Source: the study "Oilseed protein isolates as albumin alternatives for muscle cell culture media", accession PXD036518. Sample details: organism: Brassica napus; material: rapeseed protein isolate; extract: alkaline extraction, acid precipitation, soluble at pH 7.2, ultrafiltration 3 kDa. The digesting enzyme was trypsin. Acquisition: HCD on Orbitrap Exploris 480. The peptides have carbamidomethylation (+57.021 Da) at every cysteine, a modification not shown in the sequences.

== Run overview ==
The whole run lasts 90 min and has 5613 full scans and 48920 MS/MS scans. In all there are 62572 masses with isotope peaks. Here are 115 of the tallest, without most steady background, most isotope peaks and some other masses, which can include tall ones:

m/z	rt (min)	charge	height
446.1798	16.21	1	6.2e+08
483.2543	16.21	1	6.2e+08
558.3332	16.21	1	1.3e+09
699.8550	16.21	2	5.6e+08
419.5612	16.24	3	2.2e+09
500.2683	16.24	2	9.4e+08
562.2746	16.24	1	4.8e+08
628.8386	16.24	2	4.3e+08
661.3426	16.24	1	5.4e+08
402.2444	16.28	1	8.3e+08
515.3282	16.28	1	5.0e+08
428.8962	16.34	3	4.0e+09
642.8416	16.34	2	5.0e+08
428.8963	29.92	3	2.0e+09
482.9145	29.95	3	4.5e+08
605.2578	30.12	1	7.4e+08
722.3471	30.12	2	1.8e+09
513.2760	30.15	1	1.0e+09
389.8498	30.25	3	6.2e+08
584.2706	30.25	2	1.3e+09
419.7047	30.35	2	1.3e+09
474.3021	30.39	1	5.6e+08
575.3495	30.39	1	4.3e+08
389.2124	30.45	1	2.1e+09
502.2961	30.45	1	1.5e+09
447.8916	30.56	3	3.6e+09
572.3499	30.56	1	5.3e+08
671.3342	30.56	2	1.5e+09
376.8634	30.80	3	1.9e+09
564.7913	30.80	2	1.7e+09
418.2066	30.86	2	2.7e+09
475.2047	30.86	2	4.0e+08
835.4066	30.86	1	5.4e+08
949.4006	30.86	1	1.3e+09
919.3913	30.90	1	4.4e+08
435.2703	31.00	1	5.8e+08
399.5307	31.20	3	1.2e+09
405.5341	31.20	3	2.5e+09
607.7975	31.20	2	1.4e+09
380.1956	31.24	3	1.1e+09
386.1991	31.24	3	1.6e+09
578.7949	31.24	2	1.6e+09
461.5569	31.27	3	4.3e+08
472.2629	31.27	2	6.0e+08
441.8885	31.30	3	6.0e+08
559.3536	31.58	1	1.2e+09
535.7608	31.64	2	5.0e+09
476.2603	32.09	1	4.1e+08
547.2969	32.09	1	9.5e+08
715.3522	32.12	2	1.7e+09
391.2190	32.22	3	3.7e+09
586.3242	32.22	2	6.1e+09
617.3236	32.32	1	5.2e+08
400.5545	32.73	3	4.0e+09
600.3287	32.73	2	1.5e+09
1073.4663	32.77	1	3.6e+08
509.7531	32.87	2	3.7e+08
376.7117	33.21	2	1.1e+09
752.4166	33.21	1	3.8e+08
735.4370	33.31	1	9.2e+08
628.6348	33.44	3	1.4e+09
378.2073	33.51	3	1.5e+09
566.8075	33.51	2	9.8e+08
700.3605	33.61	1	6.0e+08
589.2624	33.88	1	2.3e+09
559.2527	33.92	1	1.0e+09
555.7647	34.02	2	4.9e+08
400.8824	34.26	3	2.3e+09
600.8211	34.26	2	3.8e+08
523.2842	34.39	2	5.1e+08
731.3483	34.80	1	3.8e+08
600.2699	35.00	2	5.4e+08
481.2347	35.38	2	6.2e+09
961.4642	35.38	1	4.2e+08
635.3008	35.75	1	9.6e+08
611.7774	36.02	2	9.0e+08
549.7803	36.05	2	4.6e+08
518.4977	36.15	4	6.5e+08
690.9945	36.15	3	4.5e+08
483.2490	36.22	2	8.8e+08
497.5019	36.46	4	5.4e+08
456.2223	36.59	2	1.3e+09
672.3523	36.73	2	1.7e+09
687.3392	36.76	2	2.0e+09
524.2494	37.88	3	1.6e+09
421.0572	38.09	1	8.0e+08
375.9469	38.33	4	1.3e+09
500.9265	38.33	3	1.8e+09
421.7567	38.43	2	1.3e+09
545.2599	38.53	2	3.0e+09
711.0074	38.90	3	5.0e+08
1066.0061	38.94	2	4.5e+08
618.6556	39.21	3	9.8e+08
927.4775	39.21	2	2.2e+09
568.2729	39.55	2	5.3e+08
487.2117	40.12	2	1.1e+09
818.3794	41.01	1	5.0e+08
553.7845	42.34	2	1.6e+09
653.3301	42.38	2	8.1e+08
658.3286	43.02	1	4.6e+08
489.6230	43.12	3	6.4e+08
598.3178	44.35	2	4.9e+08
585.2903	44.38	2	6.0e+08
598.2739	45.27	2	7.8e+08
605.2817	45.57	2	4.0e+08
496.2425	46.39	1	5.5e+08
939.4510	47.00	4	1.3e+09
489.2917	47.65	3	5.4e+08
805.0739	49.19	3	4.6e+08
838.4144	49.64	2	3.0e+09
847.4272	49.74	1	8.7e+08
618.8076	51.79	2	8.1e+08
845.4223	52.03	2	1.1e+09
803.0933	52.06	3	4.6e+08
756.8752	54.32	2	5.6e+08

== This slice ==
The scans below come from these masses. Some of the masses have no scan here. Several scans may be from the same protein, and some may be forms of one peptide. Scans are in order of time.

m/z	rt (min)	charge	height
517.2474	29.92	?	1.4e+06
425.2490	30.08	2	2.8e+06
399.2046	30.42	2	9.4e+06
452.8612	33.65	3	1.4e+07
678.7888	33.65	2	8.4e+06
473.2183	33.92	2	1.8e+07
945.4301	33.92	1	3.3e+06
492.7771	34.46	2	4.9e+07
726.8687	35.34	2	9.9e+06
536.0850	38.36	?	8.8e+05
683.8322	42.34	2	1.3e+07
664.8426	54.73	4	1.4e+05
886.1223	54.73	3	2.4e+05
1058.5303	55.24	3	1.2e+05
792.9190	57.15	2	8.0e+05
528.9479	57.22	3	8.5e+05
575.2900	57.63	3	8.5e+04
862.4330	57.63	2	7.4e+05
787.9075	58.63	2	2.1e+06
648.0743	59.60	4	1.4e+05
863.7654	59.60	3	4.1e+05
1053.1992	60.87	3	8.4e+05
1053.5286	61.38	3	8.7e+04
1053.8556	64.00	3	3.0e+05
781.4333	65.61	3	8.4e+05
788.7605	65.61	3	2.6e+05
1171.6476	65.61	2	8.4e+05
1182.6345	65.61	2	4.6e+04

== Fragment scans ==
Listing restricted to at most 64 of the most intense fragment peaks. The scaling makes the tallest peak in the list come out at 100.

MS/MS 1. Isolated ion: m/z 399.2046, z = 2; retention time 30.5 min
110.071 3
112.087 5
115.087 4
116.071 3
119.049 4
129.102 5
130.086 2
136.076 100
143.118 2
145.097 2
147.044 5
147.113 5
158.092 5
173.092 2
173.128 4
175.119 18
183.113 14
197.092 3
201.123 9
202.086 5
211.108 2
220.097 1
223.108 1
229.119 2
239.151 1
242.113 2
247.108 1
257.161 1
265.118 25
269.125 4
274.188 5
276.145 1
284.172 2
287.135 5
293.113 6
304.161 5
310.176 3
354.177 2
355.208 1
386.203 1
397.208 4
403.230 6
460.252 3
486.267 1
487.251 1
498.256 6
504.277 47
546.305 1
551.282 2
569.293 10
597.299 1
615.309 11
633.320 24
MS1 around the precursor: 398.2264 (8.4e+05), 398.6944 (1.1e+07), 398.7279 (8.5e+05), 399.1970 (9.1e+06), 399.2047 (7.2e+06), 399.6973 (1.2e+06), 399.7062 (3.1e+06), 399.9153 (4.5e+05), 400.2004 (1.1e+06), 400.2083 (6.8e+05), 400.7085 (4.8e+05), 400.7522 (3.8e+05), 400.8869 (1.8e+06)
Peptide: EVATSYK
Certainty: 0.85
Labelled peaks: 129.102 y1-H2O; 130.086 y1-NH3; 136.076 Y immonium; 147.113 y1; 201.123 a2; 211.108 b2-H2O; 229.119 b2; 276.145 y5-H2O++; 310.176 y2; 397.208 y3; 498.256 y4; 551.282 y5-H2O; 569.293 y5

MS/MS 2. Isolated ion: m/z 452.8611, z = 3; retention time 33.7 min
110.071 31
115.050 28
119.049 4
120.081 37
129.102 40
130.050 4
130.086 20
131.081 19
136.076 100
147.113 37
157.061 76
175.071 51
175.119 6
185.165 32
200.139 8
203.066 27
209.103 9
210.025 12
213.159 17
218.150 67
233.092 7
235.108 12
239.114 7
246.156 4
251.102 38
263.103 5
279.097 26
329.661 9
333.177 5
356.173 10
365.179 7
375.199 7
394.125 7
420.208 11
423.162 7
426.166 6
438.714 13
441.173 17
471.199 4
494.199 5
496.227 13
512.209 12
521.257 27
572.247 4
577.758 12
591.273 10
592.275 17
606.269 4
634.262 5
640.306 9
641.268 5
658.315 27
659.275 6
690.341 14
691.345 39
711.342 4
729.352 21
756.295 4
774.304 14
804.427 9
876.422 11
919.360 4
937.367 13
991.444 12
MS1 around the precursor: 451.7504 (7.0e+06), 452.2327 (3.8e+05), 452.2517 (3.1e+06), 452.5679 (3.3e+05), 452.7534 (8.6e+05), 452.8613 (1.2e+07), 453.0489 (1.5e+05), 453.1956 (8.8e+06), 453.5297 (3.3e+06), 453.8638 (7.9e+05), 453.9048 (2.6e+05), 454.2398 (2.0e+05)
Peptide: SDYDFAHTSDAK
Certainty: 0.99
Labelled peaks: 110.071 H immonium; 120.081 F immonium; 129.102 y1-H2O; 130.086 y1-NH3; 136.076 Y immonium; 147.113 y1; 175.071 a2; 200.139 y2-H2O; 203.066 b2; 209.103 internal-AH; 218.150 y2; 235.108 internal-DF-CO; 239.114 internal-HT; 251.102 internal-DY-CO; 263.103 internal-DF; 279.097 internal-DY; 329.661 y6++; 333.177 y3; 356.173 y7-H2O++; 365.179 y7++; 394.125 internal-DYD; 420.208 y4; 426.166 internal-YDF; 438.714 y8++; 441.173 internal-HTSD; 471.199 internal-DFAH; 496.227 y9++; 521.257 y5; 577.758 y10++; 640.306 y6-H2O; 658.315 y6; 711.342 y7-H2O; 729.352 y7; 876.422 y8; 919.360 b8-H2O; 937.367 b8; 991.444 y9

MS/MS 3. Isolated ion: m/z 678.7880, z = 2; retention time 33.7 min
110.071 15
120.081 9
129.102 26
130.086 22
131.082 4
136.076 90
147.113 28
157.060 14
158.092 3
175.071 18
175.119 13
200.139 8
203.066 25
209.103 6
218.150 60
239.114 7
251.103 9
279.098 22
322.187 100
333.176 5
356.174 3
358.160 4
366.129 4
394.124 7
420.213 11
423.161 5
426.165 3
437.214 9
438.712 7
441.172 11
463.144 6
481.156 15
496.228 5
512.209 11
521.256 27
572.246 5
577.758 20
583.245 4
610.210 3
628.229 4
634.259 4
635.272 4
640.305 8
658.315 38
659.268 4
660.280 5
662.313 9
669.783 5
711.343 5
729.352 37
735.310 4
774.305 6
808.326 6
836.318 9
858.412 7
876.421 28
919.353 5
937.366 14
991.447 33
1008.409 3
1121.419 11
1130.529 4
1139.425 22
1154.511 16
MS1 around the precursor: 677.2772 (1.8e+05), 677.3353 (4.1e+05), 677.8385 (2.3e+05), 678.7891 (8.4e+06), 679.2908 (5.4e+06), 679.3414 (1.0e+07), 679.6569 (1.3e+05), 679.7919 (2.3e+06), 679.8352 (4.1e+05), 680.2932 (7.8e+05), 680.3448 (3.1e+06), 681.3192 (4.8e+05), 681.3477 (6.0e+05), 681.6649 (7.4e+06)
The same neutral mass as scan 2, at another charge and at about the same time. Recurring here: that scan's y5, y6, y7, y8, y8++, y9, y9++ and y10++.
Peptide: SDYDFAHTSDAK
Certainty: 0.99
Labelled peaks: 110.071 H immonium; 120.081 F immonium; 129.102 y1-H2O; 130.086 y1-NH3; 136.076 Y immonium; 147.113 y1; 175.071 a2; 200.139 y2-H2O; 203.066 b2; 209.103 internal-AH; 218.150 y2; 239.114 internal-HT; 251.103 internal-DY-CO; 279.098 internal-DY; 333.176 y3; 356.174 y7-H2O++; 366.129 b3; 394.124 internal-DYD; 420.213 y4; 426.165 internal-YDF; 438.712 y8++; 441.172 internal-HTSD; 463.144 b4-H2O; 481.156 b4; 496.228 y9++; 521.256 y5; 577.758 y10++; 610.210 b5-H2O; 628.229 b5; 635.272 y11++; 640.305 y6-H2O; 658.315 y6; 669.783 precursor-H2O++; 711.343 y7-H2O; 729.352 y7; 808.326 a7; 836.318 b7; 858.412 y8-H2O; 876.421 y8; 919.353 b8-H2O; 937.366 b8; 991.447 y9; 1121.419 b10-H2O; 1139.425 b10; 1154.511 y10

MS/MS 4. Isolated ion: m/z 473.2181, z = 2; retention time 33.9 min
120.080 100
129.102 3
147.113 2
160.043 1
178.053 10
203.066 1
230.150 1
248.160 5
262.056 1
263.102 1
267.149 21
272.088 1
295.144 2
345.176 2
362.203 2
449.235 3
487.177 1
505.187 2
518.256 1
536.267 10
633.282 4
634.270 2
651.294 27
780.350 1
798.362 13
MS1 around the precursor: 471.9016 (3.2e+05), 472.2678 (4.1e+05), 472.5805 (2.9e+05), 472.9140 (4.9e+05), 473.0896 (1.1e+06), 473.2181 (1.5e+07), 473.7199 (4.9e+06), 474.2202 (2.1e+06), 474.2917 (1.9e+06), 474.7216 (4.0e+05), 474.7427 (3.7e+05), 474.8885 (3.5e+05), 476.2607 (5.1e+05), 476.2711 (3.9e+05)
Peptide: FFDSSNTK
Certainty: 0.99
Labelled peaks: 120.080 F immonium; 129.102 y1-H2O; 147.113 y1; 203.066 internal-DS; 230.150 y2-H2O; 248.160 y2; 263.102 internal-FD; 267.149 a2; 295.144 b2; 345.176 y3-NH3; 362.203 y3; 449.235 y4; 518.256 y5-H2O; 536.267 y5; 633.282 y6-H2O; 634.270 y6-NH3; 651.294 y6; 780.350 y7-H2O; 798.362 y7

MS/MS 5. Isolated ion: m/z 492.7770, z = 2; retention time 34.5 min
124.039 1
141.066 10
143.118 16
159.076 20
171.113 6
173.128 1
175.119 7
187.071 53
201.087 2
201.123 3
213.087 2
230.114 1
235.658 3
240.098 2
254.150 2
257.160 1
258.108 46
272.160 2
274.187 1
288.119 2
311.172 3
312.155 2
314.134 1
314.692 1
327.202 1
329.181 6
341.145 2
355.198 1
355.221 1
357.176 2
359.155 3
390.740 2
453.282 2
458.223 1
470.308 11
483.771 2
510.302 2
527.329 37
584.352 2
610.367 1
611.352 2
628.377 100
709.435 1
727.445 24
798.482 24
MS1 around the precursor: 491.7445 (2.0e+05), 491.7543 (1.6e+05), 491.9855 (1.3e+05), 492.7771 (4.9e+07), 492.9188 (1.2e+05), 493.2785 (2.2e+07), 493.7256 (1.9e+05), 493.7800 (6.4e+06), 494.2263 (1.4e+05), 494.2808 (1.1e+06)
Peptide: GEAVTGPVVR
Certainty: 0.99
Labelled peaks: 143.118 internal-AV-CO; 159.076 a2; 171.113 internal-AV; 173.128 internal-VT-CO; 175.119 y1; 187.071 b2; 201.087 internal-EA; 201.123 internal-VT; 230.114 a3; 240.098 b3-H2O; 254.150 internal-GPV; 257.160 y2-NH3; 258.108 b3; 272.160 internal-AVT; 274.187 y2; 314.692 y6++; 329.181 a4; 355.198 internal-VTGP; 355.221 y7-H2O++; 357.176 b4; 390.740 y8-H2O++; 453.282 y4-NH3; 458.223 b5; 470.308 y4; 483.771 precursor-H2O++; 510.302 y5-NH3; 527.329 y5; 610.367 y6-H2O; 611.352 y6-NH3; 628.377 y6; 709.435 y7-H2O; 727.445 y7; 798.482 y8

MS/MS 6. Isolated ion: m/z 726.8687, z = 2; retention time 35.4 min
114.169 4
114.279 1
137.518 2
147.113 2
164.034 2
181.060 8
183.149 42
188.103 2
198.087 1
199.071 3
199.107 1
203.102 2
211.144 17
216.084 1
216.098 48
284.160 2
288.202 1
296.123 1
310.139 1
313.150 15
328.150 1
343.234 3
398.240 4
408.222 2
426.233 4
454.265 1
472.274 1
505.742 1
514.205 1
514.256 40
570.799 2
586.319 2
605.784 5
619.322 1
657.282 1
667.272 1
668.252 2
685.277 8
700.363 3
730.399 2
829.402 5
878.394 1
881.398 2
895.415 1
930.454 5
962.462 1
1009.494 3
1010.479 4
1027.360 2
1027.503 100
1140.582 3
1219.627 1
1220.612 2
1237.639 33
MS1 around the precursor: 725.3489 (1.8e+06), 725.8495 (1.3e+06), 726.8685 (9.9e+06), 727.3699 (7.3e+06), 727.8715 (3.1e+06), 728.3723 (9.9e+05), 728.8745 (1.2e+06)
Peptide: SQPIPTENNEPVK
Certainty: 0.99
Labelled peaks: 147.113 y1; 183.149 internal-PI-CO; 188.103 a2; 198.087 b2-H2O; 199.071 b2-NH3; 199.107 internal-PT; 211.144 internal-PI; 216.098 b2; 296.123 b3-NH3; 310.139 internal-PTE-H2O; 313.150 b3; 328.150 internal-PTE; 343.234 y3; 398.240 a4; 408.222 b4-H2O; 426.233 b4; 454.265 y4-H2O; 472.274 y4; 505.742 y9-NH3++; 514.256 y9++; 570.799 y10++; 586.319 y5; 619.322 y11++; 685.277 internal-PTENNE; 700.363 y6; 829.402 y7; 930.454 y8; 1009.494 y9-H2O; 1010.479 y9-NH3; 1027.503 y9; 1140.582 y10; 1219.627 y11-H2O; 1220.612 y11-NH3; 1237.639 y11

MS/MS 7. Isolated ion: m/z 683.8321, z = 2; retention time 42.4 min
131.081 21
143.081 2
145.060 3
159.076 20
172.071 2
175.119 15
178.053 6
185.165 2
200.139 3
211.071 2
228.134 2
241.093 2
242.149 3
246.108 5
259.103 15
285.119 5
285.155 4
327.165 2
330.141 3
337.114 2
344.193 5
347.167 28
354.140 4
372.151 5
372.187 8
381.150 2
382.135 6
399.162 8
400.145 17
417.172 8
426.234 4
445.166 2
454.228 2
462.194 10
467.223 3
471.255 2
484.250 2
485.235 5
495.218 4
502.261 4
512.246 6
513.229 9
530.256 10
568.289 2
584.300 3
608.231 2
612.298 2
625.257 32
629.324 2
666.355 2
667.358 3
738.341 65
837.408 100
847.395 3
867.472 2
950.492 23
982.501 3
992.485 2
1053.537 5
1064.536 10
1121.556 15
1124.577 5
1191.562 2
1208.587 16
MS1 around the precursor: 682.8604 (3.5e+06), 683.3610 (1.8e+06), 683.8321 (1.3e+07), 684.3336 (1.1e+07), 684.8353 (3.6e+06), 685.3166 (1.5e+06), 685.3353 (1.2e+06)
Peptide: SASGNIVLYDGDR
Certainty: 0.99
Labelled peaks: 131.081 a2; 145.060 internal-SG; 159.076 b2; 172.071 internal-GN; 175.119 y1; 200.139 internal-NI-CO; 228.134 internal-NI; 241.093 internal-SGN-H2O; 246.108 b3; 259.103 internal-SGN; 285.119 b4-H2O; 285.155 internal-GNI; 330.141 y3-NH3; 347.167 y3; 372.187 internal-SGNI; 399.162 b5-H2O; 400.145 b5-NH3; 417.172 b5; 445.166 y4-NH3; 462.194 y4; 502.261 a6; 512.246 b6-H2O; 513.229 b6-NH3; 530.256 b6; 608.231 y5-NH3; 612.298 b7-NH3; 625.257 y5; 629.324 b7; 738.341 y6; 837.408 y7; 950.492 y8; 1064.536 y9; 1121.556 y10; 1191.562 y11-NH3; 1208.587 y11

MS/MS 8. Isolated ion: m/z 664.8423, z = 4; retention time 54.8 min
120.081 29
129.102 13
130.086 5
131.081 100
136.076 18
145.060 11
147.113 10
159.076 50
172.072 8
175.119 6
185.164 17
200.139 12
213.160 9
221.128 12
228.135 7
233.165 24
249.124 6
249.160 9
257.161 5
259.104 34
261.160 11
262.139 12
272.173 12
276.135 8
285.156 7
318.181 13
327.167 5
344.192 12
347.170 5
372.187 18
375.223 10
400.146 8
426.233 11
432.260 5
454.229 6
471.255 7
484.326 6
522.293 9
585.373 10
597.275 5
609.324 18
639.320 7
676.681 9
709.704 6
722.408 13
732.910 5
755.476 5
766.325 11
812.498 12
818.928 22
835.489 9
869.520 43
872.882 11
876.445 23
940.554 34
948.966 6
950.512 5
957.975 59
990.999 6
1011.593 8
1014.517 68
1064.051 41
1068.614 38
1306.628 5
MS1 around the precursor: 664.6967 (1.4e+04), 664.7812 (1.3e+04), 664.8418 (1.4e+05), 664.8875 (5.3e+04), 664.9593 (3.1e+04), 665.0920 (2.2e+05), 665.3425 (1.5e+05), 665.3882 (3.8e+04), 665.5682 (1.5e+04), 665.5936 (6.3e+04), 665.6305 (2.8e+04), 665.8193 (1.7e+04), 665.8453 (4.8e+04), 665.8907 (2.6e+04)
Peptide: SASGNIVLYDGDRTKEDIISFIDK
Certainty: 0.99
Labelled peaks: 120.081 F immonium; 129.102 y1-H2O; 130.086 y1-NH3; 131.081 a2; 136.076 Y immonium; 145.060 internal-SG; 147.113 y1; 159.076 b2; 172.072 internal-GN; 185.164 internal-IV-CO; 200.139 internal-NI-CO; 213.160 internal-IV; 228.135 internal-NI; 259.104 internal-SGN; 262.139 y2; 285.156 internal-GNI; 372.187 internal-SGNI; 375.223 y3; 400.146 b5-NH3; 522.293 y4; 609.324 y5; 676.681 y17+++; 709.704 y18+++; 722.408 y6; 732.910 y12++; 818.928 y14++; 835.489 y7; 876.445 y15++; 948.966 y16-H2O++; 950.512 y8; 957.975 y16++; 1014.517 y17++; 1064.051 y18++
Likely interfering peptide: IFGAAGGGLTLVPR (2+, m/z 664.89): 175.119 y1; 261.160 b2; 272.173 y2; 318.181 b3; 484.326 y4; 585.373 y5; 755.476 y7; 812.498 y8; 869.520 y9; 940.554 y10; 1011.593 y11; 1068.614 y12

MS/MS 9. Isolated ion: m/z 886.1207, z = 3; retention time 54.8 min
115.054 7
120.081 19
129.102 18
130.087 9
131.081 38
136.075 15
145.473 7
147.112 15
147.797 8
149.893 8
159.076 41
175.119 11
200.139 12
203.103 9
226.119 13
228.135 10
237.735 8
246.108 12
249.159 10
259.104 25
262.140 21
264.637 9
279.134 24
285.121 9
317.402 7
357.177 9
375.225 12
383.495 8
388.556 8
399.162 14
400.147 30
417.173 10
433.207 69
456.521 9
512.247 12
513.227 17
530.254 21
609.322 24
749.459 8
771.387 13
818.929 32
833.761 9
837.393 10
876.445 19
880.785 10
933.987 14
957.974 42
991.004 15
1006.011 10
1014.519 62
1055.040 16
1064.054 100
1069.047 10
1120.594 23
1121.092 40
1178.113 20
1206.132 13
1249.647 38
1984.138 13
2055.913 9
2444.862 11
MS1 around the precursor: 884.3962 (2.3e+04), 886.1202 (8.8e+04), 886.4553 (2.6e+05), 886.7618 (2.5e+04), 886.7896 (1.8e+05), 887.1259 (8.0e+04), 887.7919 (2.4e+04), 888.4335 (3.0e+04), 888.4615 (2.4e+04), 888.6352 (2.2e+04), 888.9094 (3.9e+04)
The same neutral mass as scan 8, at another charge and at about the same time. Shared peaks include scan 8's y2, y3, y5, y14++, y15++, y16++, y17++ and y18++.
Peptide: SASGNIVLYDGDRTKEDIISFIDK
Certainty: 0.99
Labelled peaks: 120.081 F immonium; 129.102 y1-H2O; 130.087 y1-NH3; 131.081 a2; 136.075 Y immonium; 147.112 y1; 159.076 b2; 200.139 internal-NI-CO; 228.135 internal-NI; 246.108 b3; 259.104 internal-SGN; 262.140 y2; 285.121 b4-H2O; 375.225 y3; 399.162 b5-H2O; 400.147 b5-NH3; 417.173 b5; 512.247 b6-H2O; 513.227 b6-NH3; 530.254 b6; 609.322 y5; 818.929 y14++; 876.445 y15++; 957.974 y16++; 1006.011 y17-NH3++; 1014.519 y17++; 1055.040 y18-H2O++; 1064.054 y18++; 1120.594 y19++; 1121.092 y19++ M+1; 1206.132 y21++; 1249.647 y22++

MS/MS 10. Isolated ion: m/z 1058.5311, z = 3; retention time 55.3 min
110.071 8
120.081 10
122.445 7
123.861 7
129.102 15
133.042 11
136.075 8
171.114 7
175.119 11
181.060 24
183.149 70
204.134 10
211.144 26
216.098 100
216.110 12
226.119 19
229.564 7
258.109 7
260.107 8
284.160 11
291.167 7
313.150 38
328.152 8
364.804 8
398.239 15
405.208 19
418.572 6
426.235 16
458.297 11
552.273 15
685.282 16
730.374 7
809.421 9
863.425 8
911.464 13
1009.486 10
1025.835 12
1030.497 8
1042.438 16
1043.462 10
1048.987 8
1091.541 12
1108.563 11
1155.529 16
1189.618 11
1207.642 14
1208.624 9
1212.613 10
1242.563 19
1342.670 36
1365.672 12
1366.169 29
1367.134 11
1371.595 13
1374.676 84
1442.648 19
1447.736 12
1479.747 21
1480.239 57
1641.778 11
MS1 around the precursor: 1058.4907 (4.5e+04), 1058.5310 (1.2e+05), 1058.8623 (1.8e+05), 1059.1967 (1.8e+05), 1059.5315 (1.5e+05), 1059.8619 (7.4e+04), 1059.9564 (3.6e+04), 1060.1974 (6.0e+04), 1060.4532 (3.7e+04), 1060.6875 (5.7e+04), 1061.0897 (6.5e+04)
Compared with scan 6, the neutral mass is about 1720.85 Da heavier. Recurring here: scan 6's b2, b3 and b4. Shifted by that mass, divided by the ion's charge: scan 6's y9++ to 1374.676 (y25++ here), y11++ to 1479.747 (y27++ here).
Peptide: SQPIPTENNEPVKVVVAESLDEM[+15.9949]VFNSGK
Certainty: 0.90
Labelled peaks: 120.081 F immonium; 129.102 y1-H2O; 171.114 internal-VA; 183.149 internal-PI-CO; 204.134 y2; 211.144 internal-PI; 216.098 b2; 226.119 internal-QP; 291.167 y3; 313.150 b3; 328.152 internal-PTE; 398.239 a4; 405.208 y4; 426.235 b4; 552.273 y5; 685.282 internal-PTENNE; 863.425 y8-CH4SO; 1042.438 y9; 1091.541 y10-CH4SO; 1155.529 y10; 1242.563 y11; 1342.670 y25-CH4SO++; 1365.672 y25-H2O++; 1366.169 y25-NH3++; 1371.595 y12; 1374.676 y25++; 1442.648 y13; 1447.736 y27-CH4SO++; 1479.747 y27++; 1480.239 y27++ M+1

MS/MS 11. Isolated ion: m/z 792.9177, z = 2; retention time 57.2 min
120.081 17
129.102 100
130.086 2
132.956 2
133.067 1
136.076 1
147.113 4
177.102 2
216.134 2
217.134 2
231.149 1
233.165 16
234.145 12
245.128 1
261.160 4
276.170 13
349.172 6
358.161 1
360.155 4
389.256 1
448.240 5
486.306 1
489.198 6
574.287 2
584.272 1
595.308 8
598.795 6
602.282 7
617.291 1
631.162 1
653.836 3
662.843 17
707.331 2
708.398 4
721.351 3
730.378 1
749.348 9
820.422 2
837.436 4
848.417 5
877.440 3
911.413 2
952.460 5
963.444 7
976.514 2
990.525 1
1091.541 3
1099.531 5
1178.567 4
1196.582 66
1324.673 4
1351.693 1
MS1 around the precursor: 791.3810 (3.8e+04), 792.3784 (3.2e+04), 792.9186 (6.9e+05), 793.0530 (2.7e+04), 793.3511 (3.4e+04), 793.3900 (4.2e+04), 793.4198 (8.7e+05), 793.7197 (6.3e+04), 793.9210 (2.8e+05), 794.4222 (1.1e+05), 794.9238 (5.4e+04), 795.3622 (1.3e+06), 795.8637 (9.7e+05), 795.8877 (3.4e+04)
Peptide: LFKPFDELFVDSK
Certainty: 0.99
Labelled peaks: 120.081 F immonium; 129.102 y1-H2O; 130.086 y1-NH3; 147.113 y1; 216.134 y2-H2O; 217.134 internal-PF-CO; 233.165 a2; 234.145 y2; 245.128 internal-PF; 261.160 b2; 276.170 internal-FK; 349.172 y3; 358.161 internal-DEL; 360.155 internal-PFD; 389.256 b3; 448.240 y4; 486.306 b4; 489.198 internal-PFDE; 595.308 y5; 598.795 y10++; 602.282 internal-PFDEL; 653.836 y11-H2O++; 662.843 y11++; 708.398 y6; 749.348 internal-PFDELF; 837.436 y7; 877.440 b7; 952.460 y8; 990.525 b8; 1099.531 y9; 1178.567 y10-H2O; 1196.582 y10; 1324.673 y11; 1351.693 b11

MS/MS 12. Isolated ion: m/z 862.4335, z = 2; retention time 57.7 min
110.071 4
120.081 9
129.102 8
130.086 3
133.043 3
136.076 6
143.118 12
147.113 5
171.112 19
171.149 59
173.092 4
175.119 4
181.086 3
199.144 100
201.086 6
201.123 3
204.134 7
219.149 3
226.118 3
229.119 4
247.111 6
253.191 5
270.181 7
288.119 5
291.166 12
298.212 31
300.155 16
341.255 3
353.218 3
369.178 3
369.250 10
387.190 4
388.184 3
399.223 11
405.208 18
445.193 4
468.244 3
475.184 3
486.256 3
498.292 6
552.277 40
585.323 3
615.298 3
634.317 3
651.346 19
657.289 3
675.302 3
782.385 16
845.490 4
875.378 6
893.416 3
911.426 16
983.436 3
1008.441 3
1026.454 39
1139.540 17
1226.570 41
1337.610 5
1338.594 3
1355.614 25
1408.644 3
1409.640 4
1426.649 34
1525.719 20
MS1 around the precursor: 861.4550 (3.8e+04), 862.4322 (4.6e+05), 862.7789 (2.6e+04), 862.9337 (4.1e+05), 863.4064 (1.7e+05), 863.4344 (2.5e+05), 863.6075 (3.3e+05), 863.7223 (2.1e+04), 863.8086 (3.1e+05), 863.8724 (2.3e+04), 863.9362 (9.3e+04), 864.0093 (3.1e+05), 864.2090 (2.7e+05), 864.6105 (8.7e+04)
Against scan 10, this peptide measures about 1449.72 Da lighter. Shared peaks include scan 10's y2, y3, y4 and y5.
Peptide: VVVAESLDEMVFNSGK
Certainty: 0.99
Labelled peaks: 120.081 F immonium; 129.102 y1-H2O; 130.086 y1-NH3; 143.118 internal-VA-CO; 147.113 y1; 171.112 internal-VA; 171.149 a2; 173.092 internal-AE-CO; 199.144 b2; 201.086 internal-AE; 201.123 internal-SL; 204.134 y2; 229.119 internal-LD; 270.181 internal-VVA; 288.119 internal-AES; 291.166 y3; 298.212 b3; 300.155 internal-VAE; 341.255 a4; 369.250 b4; 387.190 internal-VAES; 388.184 y4-NH3; 399.223 internal-VVAE; 405.208 y4; 445.193 internal-ESLD; 475.184 internal-DEMV; 498.292 b5; 552.277 y5; 585.323 b6; 634.317 y6-NH3; 651.346 y6; 782.385 y7; 893.416 y8-H2O; 911.426 y8; 1008.441 y9-H2O; 1026.454 y9; 1139.540 y10; 1226.570 y11; 1337.610 y12-H2O; 1338.594 y12-NH3; 1355.614 y12; 1408.644 y13-H2O; 1409.640 y13-H2O M+1; 1426.649 y13; 1525.719 y14

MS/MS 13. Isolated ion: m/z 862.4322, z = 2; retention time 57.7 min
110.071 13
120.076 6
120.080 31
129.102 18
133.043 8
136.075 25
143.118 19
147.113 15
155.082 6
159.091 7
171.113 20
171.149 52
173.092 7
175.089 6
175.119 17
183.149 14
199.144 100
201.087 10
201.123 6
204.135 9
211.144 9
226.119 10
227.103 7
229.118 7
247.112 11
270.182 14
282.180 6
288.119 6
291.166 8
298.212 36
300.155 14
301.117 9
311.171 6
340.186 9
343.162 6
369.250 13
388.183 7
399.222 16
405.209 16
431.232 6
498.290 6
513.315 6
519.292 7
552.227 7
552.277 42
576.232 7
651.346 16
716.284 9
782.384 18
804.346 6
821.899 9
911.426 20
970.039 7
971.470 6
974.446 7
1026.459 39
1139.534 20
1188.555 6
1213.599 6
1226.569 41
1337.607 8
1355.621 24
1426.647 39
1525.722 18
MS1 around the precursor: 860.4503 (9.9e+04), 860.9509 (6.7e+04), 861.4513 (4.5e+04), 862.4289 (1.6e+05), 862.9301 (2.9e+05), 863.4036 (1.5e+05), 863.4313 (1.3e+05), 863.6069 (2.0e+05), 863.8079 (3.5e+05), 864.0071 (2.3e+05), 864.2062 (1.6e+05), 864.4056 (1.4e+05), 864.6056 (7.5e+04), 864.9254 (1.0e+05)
Same precursor as scan 12 and at about the same time. The peaks in common include that scan's y7, y8, y9, y10, y11, y12, y13 and y14.
Peptide: VVVAESLDEMVFNSGK
Certainty: 0.99
Labelled peaks: 120.080 F immonium; 129.102 y1-H2O; 143.118 internal-VA-CO; 147.113 y1; 171.113 internal-VA; 171.149 a2; 173.092 internal-AE-CO; 199.144 b2; 201.087 internal-AE; 201.123 internal-SL; 204.135 y2; 229.118 internal-LD; 270.182 internal-VVA; 288.119 internal-AES; 291.166 y3; 298.212 b3; 300.155 internal-VAE; 369.250 b4; 388.183 y4-NH3; 399.222 internal-VVAE; 405.209 y4; 498.290 b5; 552.277 y5; 651.346 y6; 782.384 y7; 911.426 y8; 1026.459 y9; 1139.534 y10; 1226.569 y11; 1337.607 y12-H2O; 1355.621 y12; 1426.647 y13; 1525.722 y14

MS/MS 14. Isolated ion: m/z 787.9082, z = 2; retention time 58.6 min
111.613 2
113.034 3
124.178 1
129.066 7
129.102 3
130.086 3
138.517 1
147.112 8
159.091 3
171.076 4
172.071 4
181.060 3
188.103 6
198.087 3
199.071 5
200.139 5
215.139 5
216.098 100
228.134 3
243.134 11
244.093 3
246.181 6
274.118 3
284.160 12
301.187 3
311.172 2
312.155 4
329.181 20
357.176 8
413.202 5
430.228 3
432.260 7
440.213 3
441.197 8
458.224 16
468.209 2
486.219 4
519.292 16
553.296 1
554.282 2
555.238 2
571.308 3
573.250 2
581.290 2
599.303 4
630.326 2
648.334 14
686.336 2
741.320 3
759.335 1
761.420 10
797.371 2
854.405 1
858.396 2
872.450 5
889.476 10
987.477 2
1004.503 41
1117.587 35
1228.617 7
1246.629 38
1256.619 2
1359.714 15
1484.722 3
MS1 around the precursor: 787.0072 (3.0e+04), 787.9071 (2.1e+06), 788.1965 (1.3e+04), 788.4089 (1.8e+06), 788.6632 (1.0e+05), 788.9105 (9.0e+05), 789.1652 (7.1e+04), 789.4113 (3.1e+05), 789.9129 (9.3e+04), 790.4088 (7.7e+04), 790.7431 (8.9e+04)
Peptide: TNIEIDQIESWVK
Certainty: 0.99
Labelled peaks: 129.102 y1-H2O; 130.086 y1-NH3; 147.112 y1; 159.091 W immonium; 188.103 a2; 198.087 b2-H2O; 199.071 b2-NH3; 200.139 internal-NI-CO; 215.139 internal-IE-CO; 216.098 b2; 228.134 internal-NI; 243.134 internal-IE; 244.093 internal-DQ; 246.181 y2; 274.118 internal-SW; 301.187 a3; 311.172 b3-H2O; 312.155 b3-NH3; 329.181 b3; 357.176 internal-NIE; 430.228 a4; 432.260 y3; 440.213 b4-H2O; 441.197 b4-NH3; 458.224 b4; 486.219 internal-EIDQ; 519.292 y4; 553.296 b5-H2O; 554.282 b5-NH3; 571.308 b5; 630.326 y5-H2O; 648.334 y5; 686.336 b6; 761.420 y6; 797.371 b7-NH3; 872.450 y7-NH3; 889.476 y7; 987.477 y8-NH3; 1004.503 y8; 1117.587 y9; 1228.617 y10-H2O; 1246.629 y10; 1359.714 y11

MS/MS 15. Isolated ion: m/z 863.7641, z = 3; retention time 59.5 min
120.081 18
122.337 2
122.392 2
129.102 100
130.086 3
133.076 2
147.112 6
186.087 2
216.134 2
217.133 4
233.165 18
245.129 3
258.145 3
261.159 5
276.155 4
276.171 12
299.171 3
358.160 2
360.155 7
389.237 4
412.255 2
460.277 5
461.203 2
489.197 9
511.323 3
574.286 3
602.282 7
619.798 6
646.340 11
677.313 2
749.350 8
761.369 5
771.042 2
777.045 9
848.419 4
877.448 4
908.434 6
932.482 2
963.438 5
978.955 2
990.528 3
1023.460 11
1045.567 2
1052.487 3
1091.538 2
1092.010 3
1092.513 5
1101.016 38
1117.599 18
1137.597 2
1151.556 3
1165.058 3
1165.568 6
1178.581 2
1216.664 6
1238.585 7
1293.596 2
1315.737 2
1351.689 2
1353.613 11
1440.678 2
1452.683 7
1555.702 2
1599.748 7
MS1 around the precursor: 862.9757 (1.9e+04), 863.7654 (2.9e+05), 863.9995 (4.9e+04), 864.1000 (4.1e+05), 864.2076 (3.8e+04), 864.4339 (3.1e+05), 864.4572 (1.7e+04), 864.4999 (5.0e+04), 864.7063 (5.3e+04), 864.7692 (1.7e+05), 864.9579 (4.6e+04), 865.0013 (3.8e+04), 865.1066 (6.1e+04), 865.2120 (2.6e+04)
Relative to scan 11, the neutral mass is about 1004.45 Da heavier. Recurring here: scan 11's b2, b7, b8, b11 and y1. Moved by the same mass, divided by the ion's charge: that scan's y2 to 1238.585 (y11 here), y3 to 1353.613 (y12 here), y4 to 1452.683 (y13 here), y5 to 1599.748 (y14 here), y11++ to 1165.058 (y20++ here).
Peptide: LFKPFDELFVDSKDFDGEALEK
Certainty: 0.99
Labelled peaks: 120.081 F immonium; 129.102 y1-H2O; 130.086 y1-NH3; 147.112 y1; 216.134 internal-SK; 217.133 internal-PF-CO; 233.165 a2; 245.129 internal-PF; 258.145 y2-H2O; 261.159 b2; 276.155 y2; 276.171 internal-FK; 358.160 internal-DEL; 360.155 internal-PFD; 389.237 y3; 460.277 y4; 489.197 internal-PFDE; 602.282 internal-PFDEL; 619.798 y11++; 646.340 y6; 677.313 y12++; 749.350 internal-PFDELF; 761.369 y7; 777.045 y20+++; 877.448 b7; 908.434 y8; 978.955 y17++; 990.528 b8; 1023.460 y9; 1052.487 y18++; 1092.010 b19-H2O++; 1092.513 b19-NH3++; 1101.016 b19++; 1137.597 b9; 1151.556 y10; 1165.058 y20++; 1165.568 y20++ M+1; 1238.585 y11; 1351.689 b11; 1353.613 y12; 1452.683 y13; 1599.748 y14

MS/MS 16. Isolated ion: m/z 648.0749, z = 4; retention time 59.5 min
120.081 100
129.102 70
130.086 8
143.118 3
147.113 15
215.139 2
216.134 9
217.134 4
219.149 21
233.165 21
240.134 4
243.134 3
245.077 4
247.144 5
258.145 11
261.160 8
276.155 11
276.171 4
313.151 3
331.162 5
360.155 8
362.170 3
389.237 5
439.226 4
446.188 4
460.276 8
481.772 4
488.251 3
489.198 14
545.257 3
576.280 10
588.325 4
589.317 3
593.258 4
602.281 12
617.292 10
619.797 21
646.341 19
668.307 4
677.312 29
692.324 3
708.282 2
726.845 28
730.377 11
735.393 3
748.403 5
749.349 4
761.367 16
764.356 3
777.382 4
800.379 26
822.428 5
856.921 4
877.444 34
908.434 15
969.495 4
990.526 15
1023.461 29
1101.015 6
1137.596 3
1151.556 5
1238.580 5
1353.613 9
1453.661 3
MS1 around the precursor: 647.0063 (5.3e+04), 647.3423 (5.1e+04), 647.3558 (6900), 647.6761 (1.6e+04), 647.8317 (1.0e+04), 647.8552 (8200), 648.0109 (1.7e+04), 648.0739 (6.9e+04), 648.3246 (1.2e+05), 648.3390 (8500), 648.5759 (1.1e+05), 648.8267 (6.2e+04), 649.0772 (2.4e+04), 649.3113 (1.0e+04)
Same neutral mass as scan 15, at another charge and at about the same time. Recurring here: scan 15's y7, y8, y9, y10, y11, y11++, y12 and y12++.
Peptide: LFKPFDELFVDSKDFDGEALEK
Certainty: 0.99
Labelled peaks: 120.081 F immonium; 129.102 y1-H2O; 130.086 y1-NH3; 147.113 y1; 215.139 internal-EL-CO; 216.134 internal-SK; 219.149 internal-FV-CO; 233.165 a2; 243.134 internal-EL; 245.077 internal-DE; 247.144 internal-FV; 258.145 y2-H2O; 261.160 b2; 276.155 y2; 276.171 internal-FK; 313.151 internal-DSK-H2O; 331.162 internal-DSK; 360.155 internal-PFD; 362.170 internal-FVD; 389.237 y3; 439.226 b7++; 446.188 internal-DSKD; 460.276 y4; 488.251 internal-KPFD; 489.198 internal-PFDE; 576.280 y10++; 589.317 y5; 602.281 internal-PFDEL; 619.797 y11++; 646.341 y6; 668.307 y12-H2O++; 677.312 y12++; 726.845 y13++; 748.403 b6; 749.349 internal-PFDELF; 761.367 y7; 800.379 y14++; 856.921 y15++; 877.444 b7; 908.434 y8; 990.526 b8; 1023.461 y9; 1101.015 b19++; 1137.596 b9; 1151.556 y10; 1238.580 y11; 1353.613 y12

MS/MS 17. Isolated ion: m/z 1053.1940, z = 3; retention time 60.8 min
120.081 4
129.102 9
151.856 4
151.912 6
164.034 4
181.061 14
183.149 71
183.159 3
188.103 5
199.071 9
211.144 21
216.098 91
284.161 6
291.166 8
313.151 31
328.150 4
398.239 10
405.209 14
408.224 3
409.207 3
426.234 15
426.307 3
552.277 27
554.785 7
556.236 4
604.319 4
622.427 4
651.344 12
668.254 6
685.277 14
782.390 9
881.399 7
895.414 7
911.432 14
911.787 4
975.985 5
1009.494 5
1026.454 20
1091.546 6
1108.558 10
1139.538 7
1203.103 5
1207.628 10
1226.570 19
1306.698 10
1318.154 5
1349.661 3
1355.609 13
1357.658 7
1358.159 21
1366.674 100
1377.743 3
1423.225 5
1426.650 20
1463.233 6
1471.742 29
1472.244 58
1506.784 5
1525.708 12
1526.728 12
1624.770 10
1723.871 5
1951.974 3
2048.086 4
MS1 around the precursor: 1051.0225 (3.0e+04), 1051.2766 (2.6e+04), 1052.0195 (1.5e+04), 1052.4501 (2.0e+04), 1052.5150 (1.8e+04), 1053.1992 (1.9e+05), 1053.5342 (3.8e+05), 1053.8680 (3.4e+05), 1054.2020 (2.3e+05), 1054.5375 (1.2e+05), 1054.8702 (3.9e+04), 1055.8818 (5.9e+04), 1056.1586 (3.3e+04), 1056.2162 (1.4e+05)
Against scan 10, this peptide measures about 16.01 Da lighter. Shared peaks include scan 10's b2, b3, b4, y3, y4 and y5. Shifted by that mass, divided by the ion's charge: scan 10's y10 to 1139.538, y11 to 1226.570, y12 to 1355.609, y13 to 1426.650, y25++ to 1366.674.
Peptide: SQPIPTENNEPVKVVVAESLDEMVFNSGK
Certainty: 0.99
Labelled peaks: 120.081 F immonium; 129.102 y1-H2O; 183.149 internal-PI-CO; 188.103 a2; 199.071 b2-NH3; 211.144 internal-PI; 216.098 b2; 291.166 y3; 313.151 b3; 328.150 internal-PTE; 398.239 a4; 405.209 y4; 408.224 b4-H2O; 409.207 b4-NH3; 426.234 b4; 426.307 internal-VKVV; 552.277 y5; 556.236 internal-PTENN; 622.427 internal-PVKVVV; 651.344 y6; 685.277 internal-PTENNE; 782.390 y7; 911.432 y8; 1026.454 y9; 1139.538 y10; 1203.103 y22++; 1226.570 y11; 1318.154 y24++; 1355.609 y12; 1357.658 y25-H2O++; 1358.159 y25-NH3++; 1366.674 y25++; 1423.225 y26++; 1426.650 y13; 1463.233 y27-NH3++; 1471.742 y27++; 1472.244 y27++ M+1; 1525.708 y14; 2048.086 y19

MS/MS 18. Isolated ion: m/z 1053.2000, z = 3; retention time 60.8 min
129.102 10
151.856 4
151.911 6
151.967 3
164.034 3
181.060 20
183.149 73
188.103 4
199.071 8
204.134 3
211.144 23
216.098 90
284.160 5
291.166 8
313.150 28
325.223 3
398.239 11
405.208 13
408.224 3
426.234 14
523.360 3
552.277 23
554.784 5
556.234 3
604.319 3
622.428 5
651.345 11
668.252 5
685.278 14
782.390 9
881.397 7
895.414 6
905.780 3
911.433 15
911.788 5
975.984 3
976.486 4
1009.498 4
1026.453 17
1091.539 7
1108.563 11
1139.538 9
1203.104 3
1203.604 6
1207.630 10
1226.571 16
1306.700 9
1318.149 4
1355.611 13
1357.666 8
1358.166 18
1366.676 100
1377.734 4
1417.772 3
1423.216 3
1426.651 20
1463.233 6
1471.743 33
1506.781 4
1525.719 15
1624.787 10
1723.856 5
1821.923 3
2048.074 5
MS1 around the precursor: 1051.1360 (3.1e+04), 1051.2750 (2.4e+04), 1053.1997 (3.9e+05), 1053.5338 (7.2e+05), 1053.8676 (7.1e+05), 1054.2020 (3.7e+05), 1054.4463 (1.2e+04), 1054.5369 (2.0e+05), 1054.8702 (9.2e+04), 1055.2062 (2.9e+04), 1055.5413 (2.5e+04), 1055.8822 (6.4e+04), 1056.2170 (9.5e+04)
The same precursor as scan 17 and at about the same time. The peaks in common include that scan's y13, y14, y19, y22++, y24++, y25++, y26++ and y27++.
Peptide: SQPIPTENNEPVKVVVAESLDEMVFNSGK
Certainty: 0.99
Labelled peaks: 129.102 y1-H2O; 183.149 internal-PI-CO; 188.103 a2; 199.071 b2-NH3; 204.134 y2; 211.144 internal-PI; 216.098 b2; 291.166 y3; 313.150 b3; 325.223 internal-PVK; 398.239 a4; 405.208 y4; 408.224 b4-H2O; 426.234 b4; 523.360 internal-PVKVV; 552.277 y5; 556.234 internal-PTENN; 622.428 internal-PVKVVV; 651.345 y6; 685.278 internal-PTENNE; 782.390 y7; 911.433 y8; 1026.453 y9; 1139.538 y10; 1203.104 y22++; 1203.604 y22++ M+1; 1226.571 y11; 1318.149 y24++; 1355.611 y12; 1357.666 y25-H2O++; 1358.166 y25-NH3++; 1366.676 y25++; 1423.216 y26++; 1426.651 y13; 1463.233 y27-NH3++; 1471.743 y27++; 1525.719 y14; 1624.787 y15; 1723.856 y16; 2048.074 y19

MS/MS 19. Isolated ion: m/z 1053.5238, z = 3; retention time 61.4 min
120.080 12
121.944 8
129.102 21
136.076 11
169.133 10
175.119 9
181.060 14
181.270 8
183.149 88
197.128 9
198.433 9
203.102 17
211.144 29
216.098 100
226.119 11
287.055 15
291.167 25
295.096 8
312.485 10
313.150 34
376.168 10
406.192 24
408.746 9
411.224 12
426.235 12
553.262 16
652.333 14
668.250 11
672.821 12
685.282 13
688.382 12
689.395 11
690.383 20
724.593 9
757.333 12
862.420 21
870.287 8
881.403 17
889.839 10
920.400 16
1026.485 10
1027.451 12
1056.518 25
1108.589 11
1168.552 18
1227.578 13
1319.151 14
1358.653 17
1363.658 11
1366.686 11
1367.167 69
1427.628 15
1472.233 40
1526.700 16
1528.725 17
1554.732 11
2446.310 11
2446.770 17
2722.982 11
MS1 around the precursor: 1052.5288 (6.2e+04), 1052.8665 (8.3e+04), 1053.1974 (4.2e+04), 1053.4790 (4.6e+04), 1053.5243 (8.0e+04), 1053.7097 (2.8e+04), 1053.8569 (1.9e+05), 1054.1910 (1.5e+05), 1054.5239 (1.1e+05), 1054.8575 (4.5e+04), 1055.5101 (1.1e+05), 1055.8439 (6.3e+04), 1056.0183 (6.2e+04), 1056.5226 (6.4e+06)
Compared with scan 18, the neutral mass is about 0.97 Da heavier. Shared peaks include scan 18's b2, b3, b4 and y3. Moved by the same mass, divided by the ion's charge: scan 18's y13 to 1427.628, y14 to 1526.700, y25++ to 1367.167, y27++ to 1472.233.
Peptide: SQPIPTENNEPVKVVVAESLDEMVFN[+0.9840]SGK
Certainty: 0.90
Labelled peaks: 120.080 F immonium; 129.102 y1-H2O; 216.098 b2; 291.167 y3; 313.150 b3; 406.192 y4; 426.235 b4; 553.262 y5; 652.333 y6; 685.282 internal-PTENNE; 1027.451 y9; 1358.653 y25-NH3++; 1367.167 y25++; 1427.628 y13; 1472.233 y27++; 1526.700 y14

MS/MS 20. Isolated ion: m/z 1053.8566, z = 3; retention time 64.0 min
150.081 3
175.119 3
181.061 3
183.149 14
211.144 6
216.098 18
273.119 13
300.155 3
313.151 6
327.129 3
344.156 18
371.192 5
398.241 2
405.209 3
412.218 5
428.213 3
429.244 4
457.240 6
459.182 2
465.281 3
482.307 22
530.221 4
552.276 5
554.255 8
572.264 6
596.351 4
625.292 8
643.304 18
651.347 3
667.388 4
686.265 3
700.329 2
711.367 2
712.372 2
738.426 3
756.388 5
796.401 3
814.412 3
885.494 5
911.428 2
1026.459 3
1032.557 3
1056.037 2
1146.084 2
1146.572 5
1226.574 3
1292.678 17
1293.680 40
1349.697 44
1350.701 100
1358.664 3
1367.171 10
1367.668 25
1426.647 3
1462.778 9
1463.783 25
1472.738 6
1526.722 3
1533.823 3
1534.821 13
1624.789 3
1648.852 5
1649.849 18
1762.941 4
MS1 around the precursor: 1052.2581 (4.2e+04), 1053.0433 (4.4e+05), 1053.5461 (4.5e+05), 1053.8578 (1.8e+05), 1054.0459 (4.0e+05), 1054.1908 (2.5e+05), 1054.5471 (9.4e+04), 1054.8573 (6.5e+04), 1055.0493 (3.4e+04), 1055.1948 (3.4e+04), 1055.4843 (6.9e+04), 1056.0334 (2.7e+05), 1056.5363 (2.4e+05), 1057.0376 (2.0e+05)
Peptide: SQPIPTEN[+0.9840]NEPVKVVVAESLDEMVFNSGK picked at isotope +1
Certainty: 0.40
Competing matches: SQPIPTENN[+0.9840]EPVKVVVAESLDEMVFNSGK picked at isotope +1 0.35; SQPIPTEN[+0.9840]N[+0.9840]EPVKVVVAESLDEMVFNSGK 0.15
The 1 Da shift has two readings: isotope or deamidation.
Labelled peaks for the leading candidate: 216.098 b2; 313.151 b3; 405.209 y4; 552.276 y5; 651.347 y6; 911.428 y8; 1026.459 y9; 1146.084 y21++; 1226.574 y11; 1358.664 y25-NH3++; 1367.171 y25++; 1367.668 y25++ M+1; 1426.647 y13; 1624.789 y15

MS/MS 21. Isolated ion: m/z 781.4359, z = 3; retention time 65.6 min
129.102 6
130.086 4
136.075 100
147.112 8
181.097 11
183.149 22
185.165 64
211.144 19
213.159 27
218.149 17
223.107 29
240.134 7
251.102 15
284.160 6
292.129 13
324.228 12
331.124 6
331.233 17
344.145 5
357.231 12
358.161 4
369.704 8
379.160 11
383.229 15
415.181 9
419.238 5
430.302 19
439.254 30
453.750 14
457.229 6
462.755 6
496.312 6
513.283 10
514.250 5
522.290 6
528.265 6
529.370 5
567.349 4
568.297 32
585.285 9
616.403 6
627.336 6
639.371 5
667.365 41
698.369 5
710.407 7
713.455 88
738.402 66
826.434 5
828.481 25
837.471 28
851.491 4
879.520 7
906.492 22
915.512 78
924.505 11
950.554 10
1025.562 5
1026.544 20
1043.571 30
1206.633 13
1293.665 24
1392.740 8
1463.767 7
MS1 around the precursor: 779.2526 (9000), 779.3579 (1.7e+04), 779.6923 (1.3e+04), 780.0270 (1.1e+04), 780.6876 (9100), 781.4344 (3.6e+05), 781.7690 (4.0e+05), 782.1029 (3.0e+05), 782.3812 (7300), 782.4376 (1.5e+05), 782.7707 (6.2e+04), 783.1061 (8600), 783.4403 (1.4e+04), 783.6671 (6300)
Peptide: LVPILDEVAVSYQSDPSVVIAK
Certainty: 0.99
Labelled peaks: 129.102 y1-H2O; 130.086 y1-NH3; 136.075 Y immonium; 147.112 y1; 183.149 internal-PI-CO; 185.165 a2; 211.144 internal-PI; 213.159 b2; 218.149 y2; 223.107 internal-SY-CO; 251.102 internal-SY; 284.160 internal-PSV; 292.129 internal-YQ; 324.228 internal-PIL; 331.124 internal-QSD; 331.233 y3; 344.145 internal-DEV; 357.231 y7++; 358.161 internal-LDE; 379.160 internal-SYQ; 383.229 internal-PSVV; 415.181 internal-DEVA; 430.302 y4; 439.254 internal-PILD; 457.229 internal-LDEV; 496.312 internal-PSVVI; 513.283 y10-H2O++; 522.290 y10++; 529.370 y5; 567.349 internal-PSVVIA; 568.297 internal-PILDE; 616.403 y6; 667.365 internal-PILDEV; 713.455 y7; 828.481 y8; 879.520 b8; 915.512 y9; 950.554 b9; 1025.562 y10-H2O; 1026.544 y10-NH3; 1043.571 y10; 1206.633 y11; 1293.665 y12; 1392.740 y13; 1463.767 y14

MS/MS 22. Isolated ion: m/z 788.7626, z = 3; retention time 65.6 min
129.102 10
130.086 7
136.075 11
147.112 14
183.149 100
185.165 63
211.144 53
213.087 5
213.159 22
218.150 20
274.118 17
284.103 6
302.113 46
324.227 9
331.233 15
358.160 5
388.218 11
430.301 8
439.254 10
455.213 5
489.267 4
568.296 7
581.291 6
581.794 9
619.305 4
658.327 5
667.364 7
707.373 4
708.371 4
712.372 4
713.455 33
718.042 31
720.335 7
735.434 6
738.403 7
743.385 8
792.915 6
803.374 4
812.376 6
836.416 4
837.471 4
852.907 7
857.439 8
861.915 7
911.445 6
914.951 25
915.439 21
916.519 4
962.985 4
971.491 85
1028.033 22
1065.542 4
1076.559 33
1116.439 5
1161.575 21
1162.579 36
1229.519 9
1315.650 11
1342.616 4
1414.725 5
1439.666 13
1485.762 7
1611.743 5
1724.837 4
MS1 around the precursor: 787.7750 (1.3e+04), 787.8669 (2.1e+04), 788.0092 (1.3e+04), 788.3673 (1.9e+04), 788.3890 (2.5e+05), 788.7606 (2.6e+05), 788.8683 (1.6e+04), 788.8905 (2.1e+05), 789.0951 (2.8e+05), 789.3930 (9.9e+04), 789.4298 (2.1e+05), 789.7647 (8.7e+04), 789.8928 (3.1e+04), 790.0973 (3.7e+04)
Relative to scan 21, the neutral mass is about 21.98 Da heavier. Recurring here: that scan's b2, y1, y2, y3, y4 and y7. Moved by the same mass: scan 21's y12 to 1315.650, y13 to 1414.725, y14 to 1485.762.
Peptide: LVPILDEVAVSYQSDPSVVIAK with a sodium ion in place of a proton (+21.982 Da); the site is not settled
Certainty: 0.90
Labelled peaks: 129.102 y1-H2O; 130.086 y1-NH3; 136.075 Y immonium; 147.112 y1; 183.149 internal-PI-CO; 185.165 a2; 211.144 internal-PI; 213.159 b2; 218.150 y2; 324.227 internal-PIL; 331.233 y3; 358.160 internal-LDE; 430.301 y4; 439.254 internal-PILD; 568.296 internal-PILDE; 658.327 y12++; 667.364 internal-PILDEV; 713.455 y7; 718.042 y20+++; 743.385 y14++; 792.915 y15++; 857.439 y16++; 914.951 y17++; 962.985 y18-NH3++; 971.491 y18++; 1028.033 y19++; 1076.559 y20++; 1315.650 y12; 1414.725 y13; 1485.762 y14

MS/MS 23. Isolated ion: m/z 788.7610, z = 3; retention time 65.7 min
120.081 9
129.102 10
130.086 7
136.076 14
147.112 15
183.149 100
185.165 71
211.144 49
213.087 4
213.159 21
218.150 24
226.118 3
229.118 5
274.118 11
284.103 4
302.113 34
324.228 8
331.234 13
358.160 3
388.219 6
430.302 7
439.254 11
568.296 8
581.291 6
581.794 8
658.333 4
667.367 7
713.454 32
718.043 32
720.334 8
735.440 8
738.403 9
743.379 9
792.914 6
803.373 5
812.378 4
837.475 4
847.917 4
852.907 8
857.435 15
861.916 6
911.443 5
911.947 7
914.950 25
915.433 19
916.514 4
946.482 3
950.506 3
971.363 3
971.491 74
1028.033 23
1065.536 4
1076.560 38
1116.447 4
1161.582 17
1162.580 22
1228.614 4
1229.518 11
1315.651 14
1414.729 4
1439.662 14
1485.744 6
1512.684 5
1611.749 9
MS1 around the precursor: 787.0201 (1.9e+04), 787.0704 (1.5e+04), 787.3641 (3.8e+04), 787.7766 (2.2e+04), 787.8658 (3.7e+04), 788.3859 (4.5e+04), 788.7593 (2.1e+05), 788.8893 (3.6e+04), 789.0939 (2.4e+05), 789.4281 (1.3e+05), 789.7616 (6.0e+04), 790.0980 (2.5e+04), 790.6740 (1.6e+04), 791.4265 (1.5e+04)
Same precursor as scan 22 and at about the same time. Shared peaks include that scan's y14++, y15++, y16++, y17++, y18++, y19++, y20++ and y20+++.
Peptide: LVPILDEVAVSYQSDPSVVIAK with a sodium ion in place of a proton (+21.982 Da); the site is not settled
Certainty: 0.90
Labelled peaks: 129.102 y1-H2O; 130.086 y1-NH3; 136.076 Y immonium; 147.112 y1; 183.149 internal-PI-CO; 185.165 a2; 211.144 internal-PI; 213.159 b2; 218.150 y2; 229.118 internal-LD; 324.228 internal-PIL; 331.234 y3; 358.160 internal-LDE; 430.302 y4; 439.254 internal-PILD; 568.296 internal-PILDE; 658.333 y12++; 667.367 internal-PILDEV; 713.454 y7; 718.043 y20+++; 743.379 y14++; 792.914 y15++; 857.435 y16++; 914.950 y17++; 971.491 y18++; 1028.033 y19++; 1076.560 y20++; 1228.614 y11; 1315.651 y12; 1414.729 y13; 1485.744 y14

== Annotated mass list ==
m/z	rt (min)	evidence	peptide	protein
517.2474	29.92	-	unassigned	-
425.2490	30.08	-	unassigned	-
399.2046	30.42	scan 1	EVATSYK	Protein disulfide-isomerase (A0ABQ7Y7Y7)
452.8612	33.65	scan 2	SDYDFAHTSDAK	Protein disulfide-isomerase (A0ABQ7Y7Y7)
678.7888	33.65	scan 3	SDYDFAHTSDAK	Protein disulfide-isomerase (A0ABQ7Y7Y7)
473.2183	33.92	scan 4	FFDSSNTK	Protein disulfide-isomerase (A0ABQ7Y7Y7)
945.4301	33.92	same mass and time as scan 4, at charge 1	FFDSSNTK	Protein disulfide-isomerase (A0ABQ7Y7Y7)
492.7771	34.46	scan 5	GEAVTGPVVR	Protein disulfide-isomerase (A0ABQ7Y7Y7)
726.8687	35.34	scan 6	SQPIPTENNEPVK	Protein disulfide-isomerase (A0ABQ7Y7Y7)
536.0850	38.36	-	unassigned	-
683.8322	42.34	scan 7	SASGNIVLYDGDR	Protein disulfide-isomerase (A0ABQ7Y7Y7)
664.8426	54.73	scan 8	SASGNIVLYDGDRTKEDIISFIDK	Protein disulfide-isomerase (A0ABQ7Y7Y7)
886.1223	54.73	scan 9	SASGNIVLYDGDRTKEDIISFIDK	Protein disulfide-isomerase (A0ABQ7Y7Y7)
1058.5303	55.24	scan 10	SQPIPTENNEPVKVVVAESLDEM[+15.9949]VFNSGK	Protein disulfide-isomerase (A0ABQ7Y7Y7)
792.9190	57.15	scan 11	LFKPFDELFVDSK	Protein disulfide-isomerase (A0ABQ7Y7Y7)
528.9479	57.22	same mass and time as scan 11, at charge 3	LFKPFDELFVDSK	Protein disulfide-isomerase (A0ABQ7Y7Y7)
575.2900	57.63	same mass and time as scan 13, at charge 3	VVVAESLDEMVFNSGK	Protein disulfide-isomerase (A0ABQ7Y7Y7)
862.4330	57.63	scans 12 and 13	VVVAESLDEMVFNSGK	Protein disulfide-isomerase (A0ABQ7Y7Y7)
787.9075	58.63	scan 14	TNIEIDQIESWVK	Protein disulfide-isomerase (A0ABQ7Y7Y7)
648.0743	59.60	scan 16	LFKPFDELFVDSKDFDGEALEK	Protein disulfide-isomerase (A0ABQ7Y7Y7)
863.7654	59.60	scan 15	LFKPFDELFVDSKDFDGEALEK	Protein disulfide-isomerase (A0ABQ7Y7Y7)
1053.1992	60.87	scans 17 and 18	SQPIPTENNEPVKVVVAESLDEMVFNSGK	Protein disulfide-isomerase (A0ABQ7Y7Y7)
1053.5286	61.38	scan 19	SQPIPTENNEPVKVVVAESLDEMVFN[+0.9840]SGK	Protein disulfide-isomerase (A0ABQ7Y7Y7)
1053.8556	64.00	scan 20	SQPIPTEN[+0.9840]NEPVKVVVAESLDEMVFNSGK picked at isotope +1 (uncertain)	Protein disulfide-isomerase (A0ABQ7Y7Y7)
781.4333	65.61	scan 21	LVPILDEVAVSYQSDPSVVIAK	Protein disulfide-isomerase (A0ABQ7Y7Y7)
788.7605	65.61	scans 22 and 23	LVPILDEVAVSYQSDPSVVIAK with a sodium ion in place of a proton (+21.982 Da) (unlocalised)	Protein disulfide-isomerase (A0ABQ7Y7Y7)
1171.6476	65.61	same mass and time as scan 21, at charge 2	LVPILDEVAVSYQSDPSVVIAK	Protein disulfide-isomerase (A0ABQ7Y7Y7)
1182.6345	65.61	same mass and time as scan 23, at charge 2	LVPILDEVAVSYQSDPSVVIAK with a sodium ion in place of a proton (+21.982 Da) (unlocalised)	Protein disulfide-isomerase (A0ABQ7Y7Y7)

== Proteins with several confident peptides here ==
- Scans 1, 2, 3, 4, 5, 6, 7, 8, 9, 10, 11, 12, 13, 14, 15, 16, 17, 18, 19, 20, 21, 22 and 23: 13 peptides of Protein disulfide-isomerase (HID58_081513, A0ABQ7Y7Y7). These scans cover residues 189-200, 205-236, 262-269, 290-296, 340-352, 365-393, 410-431 and 456-479 of its 501 residues.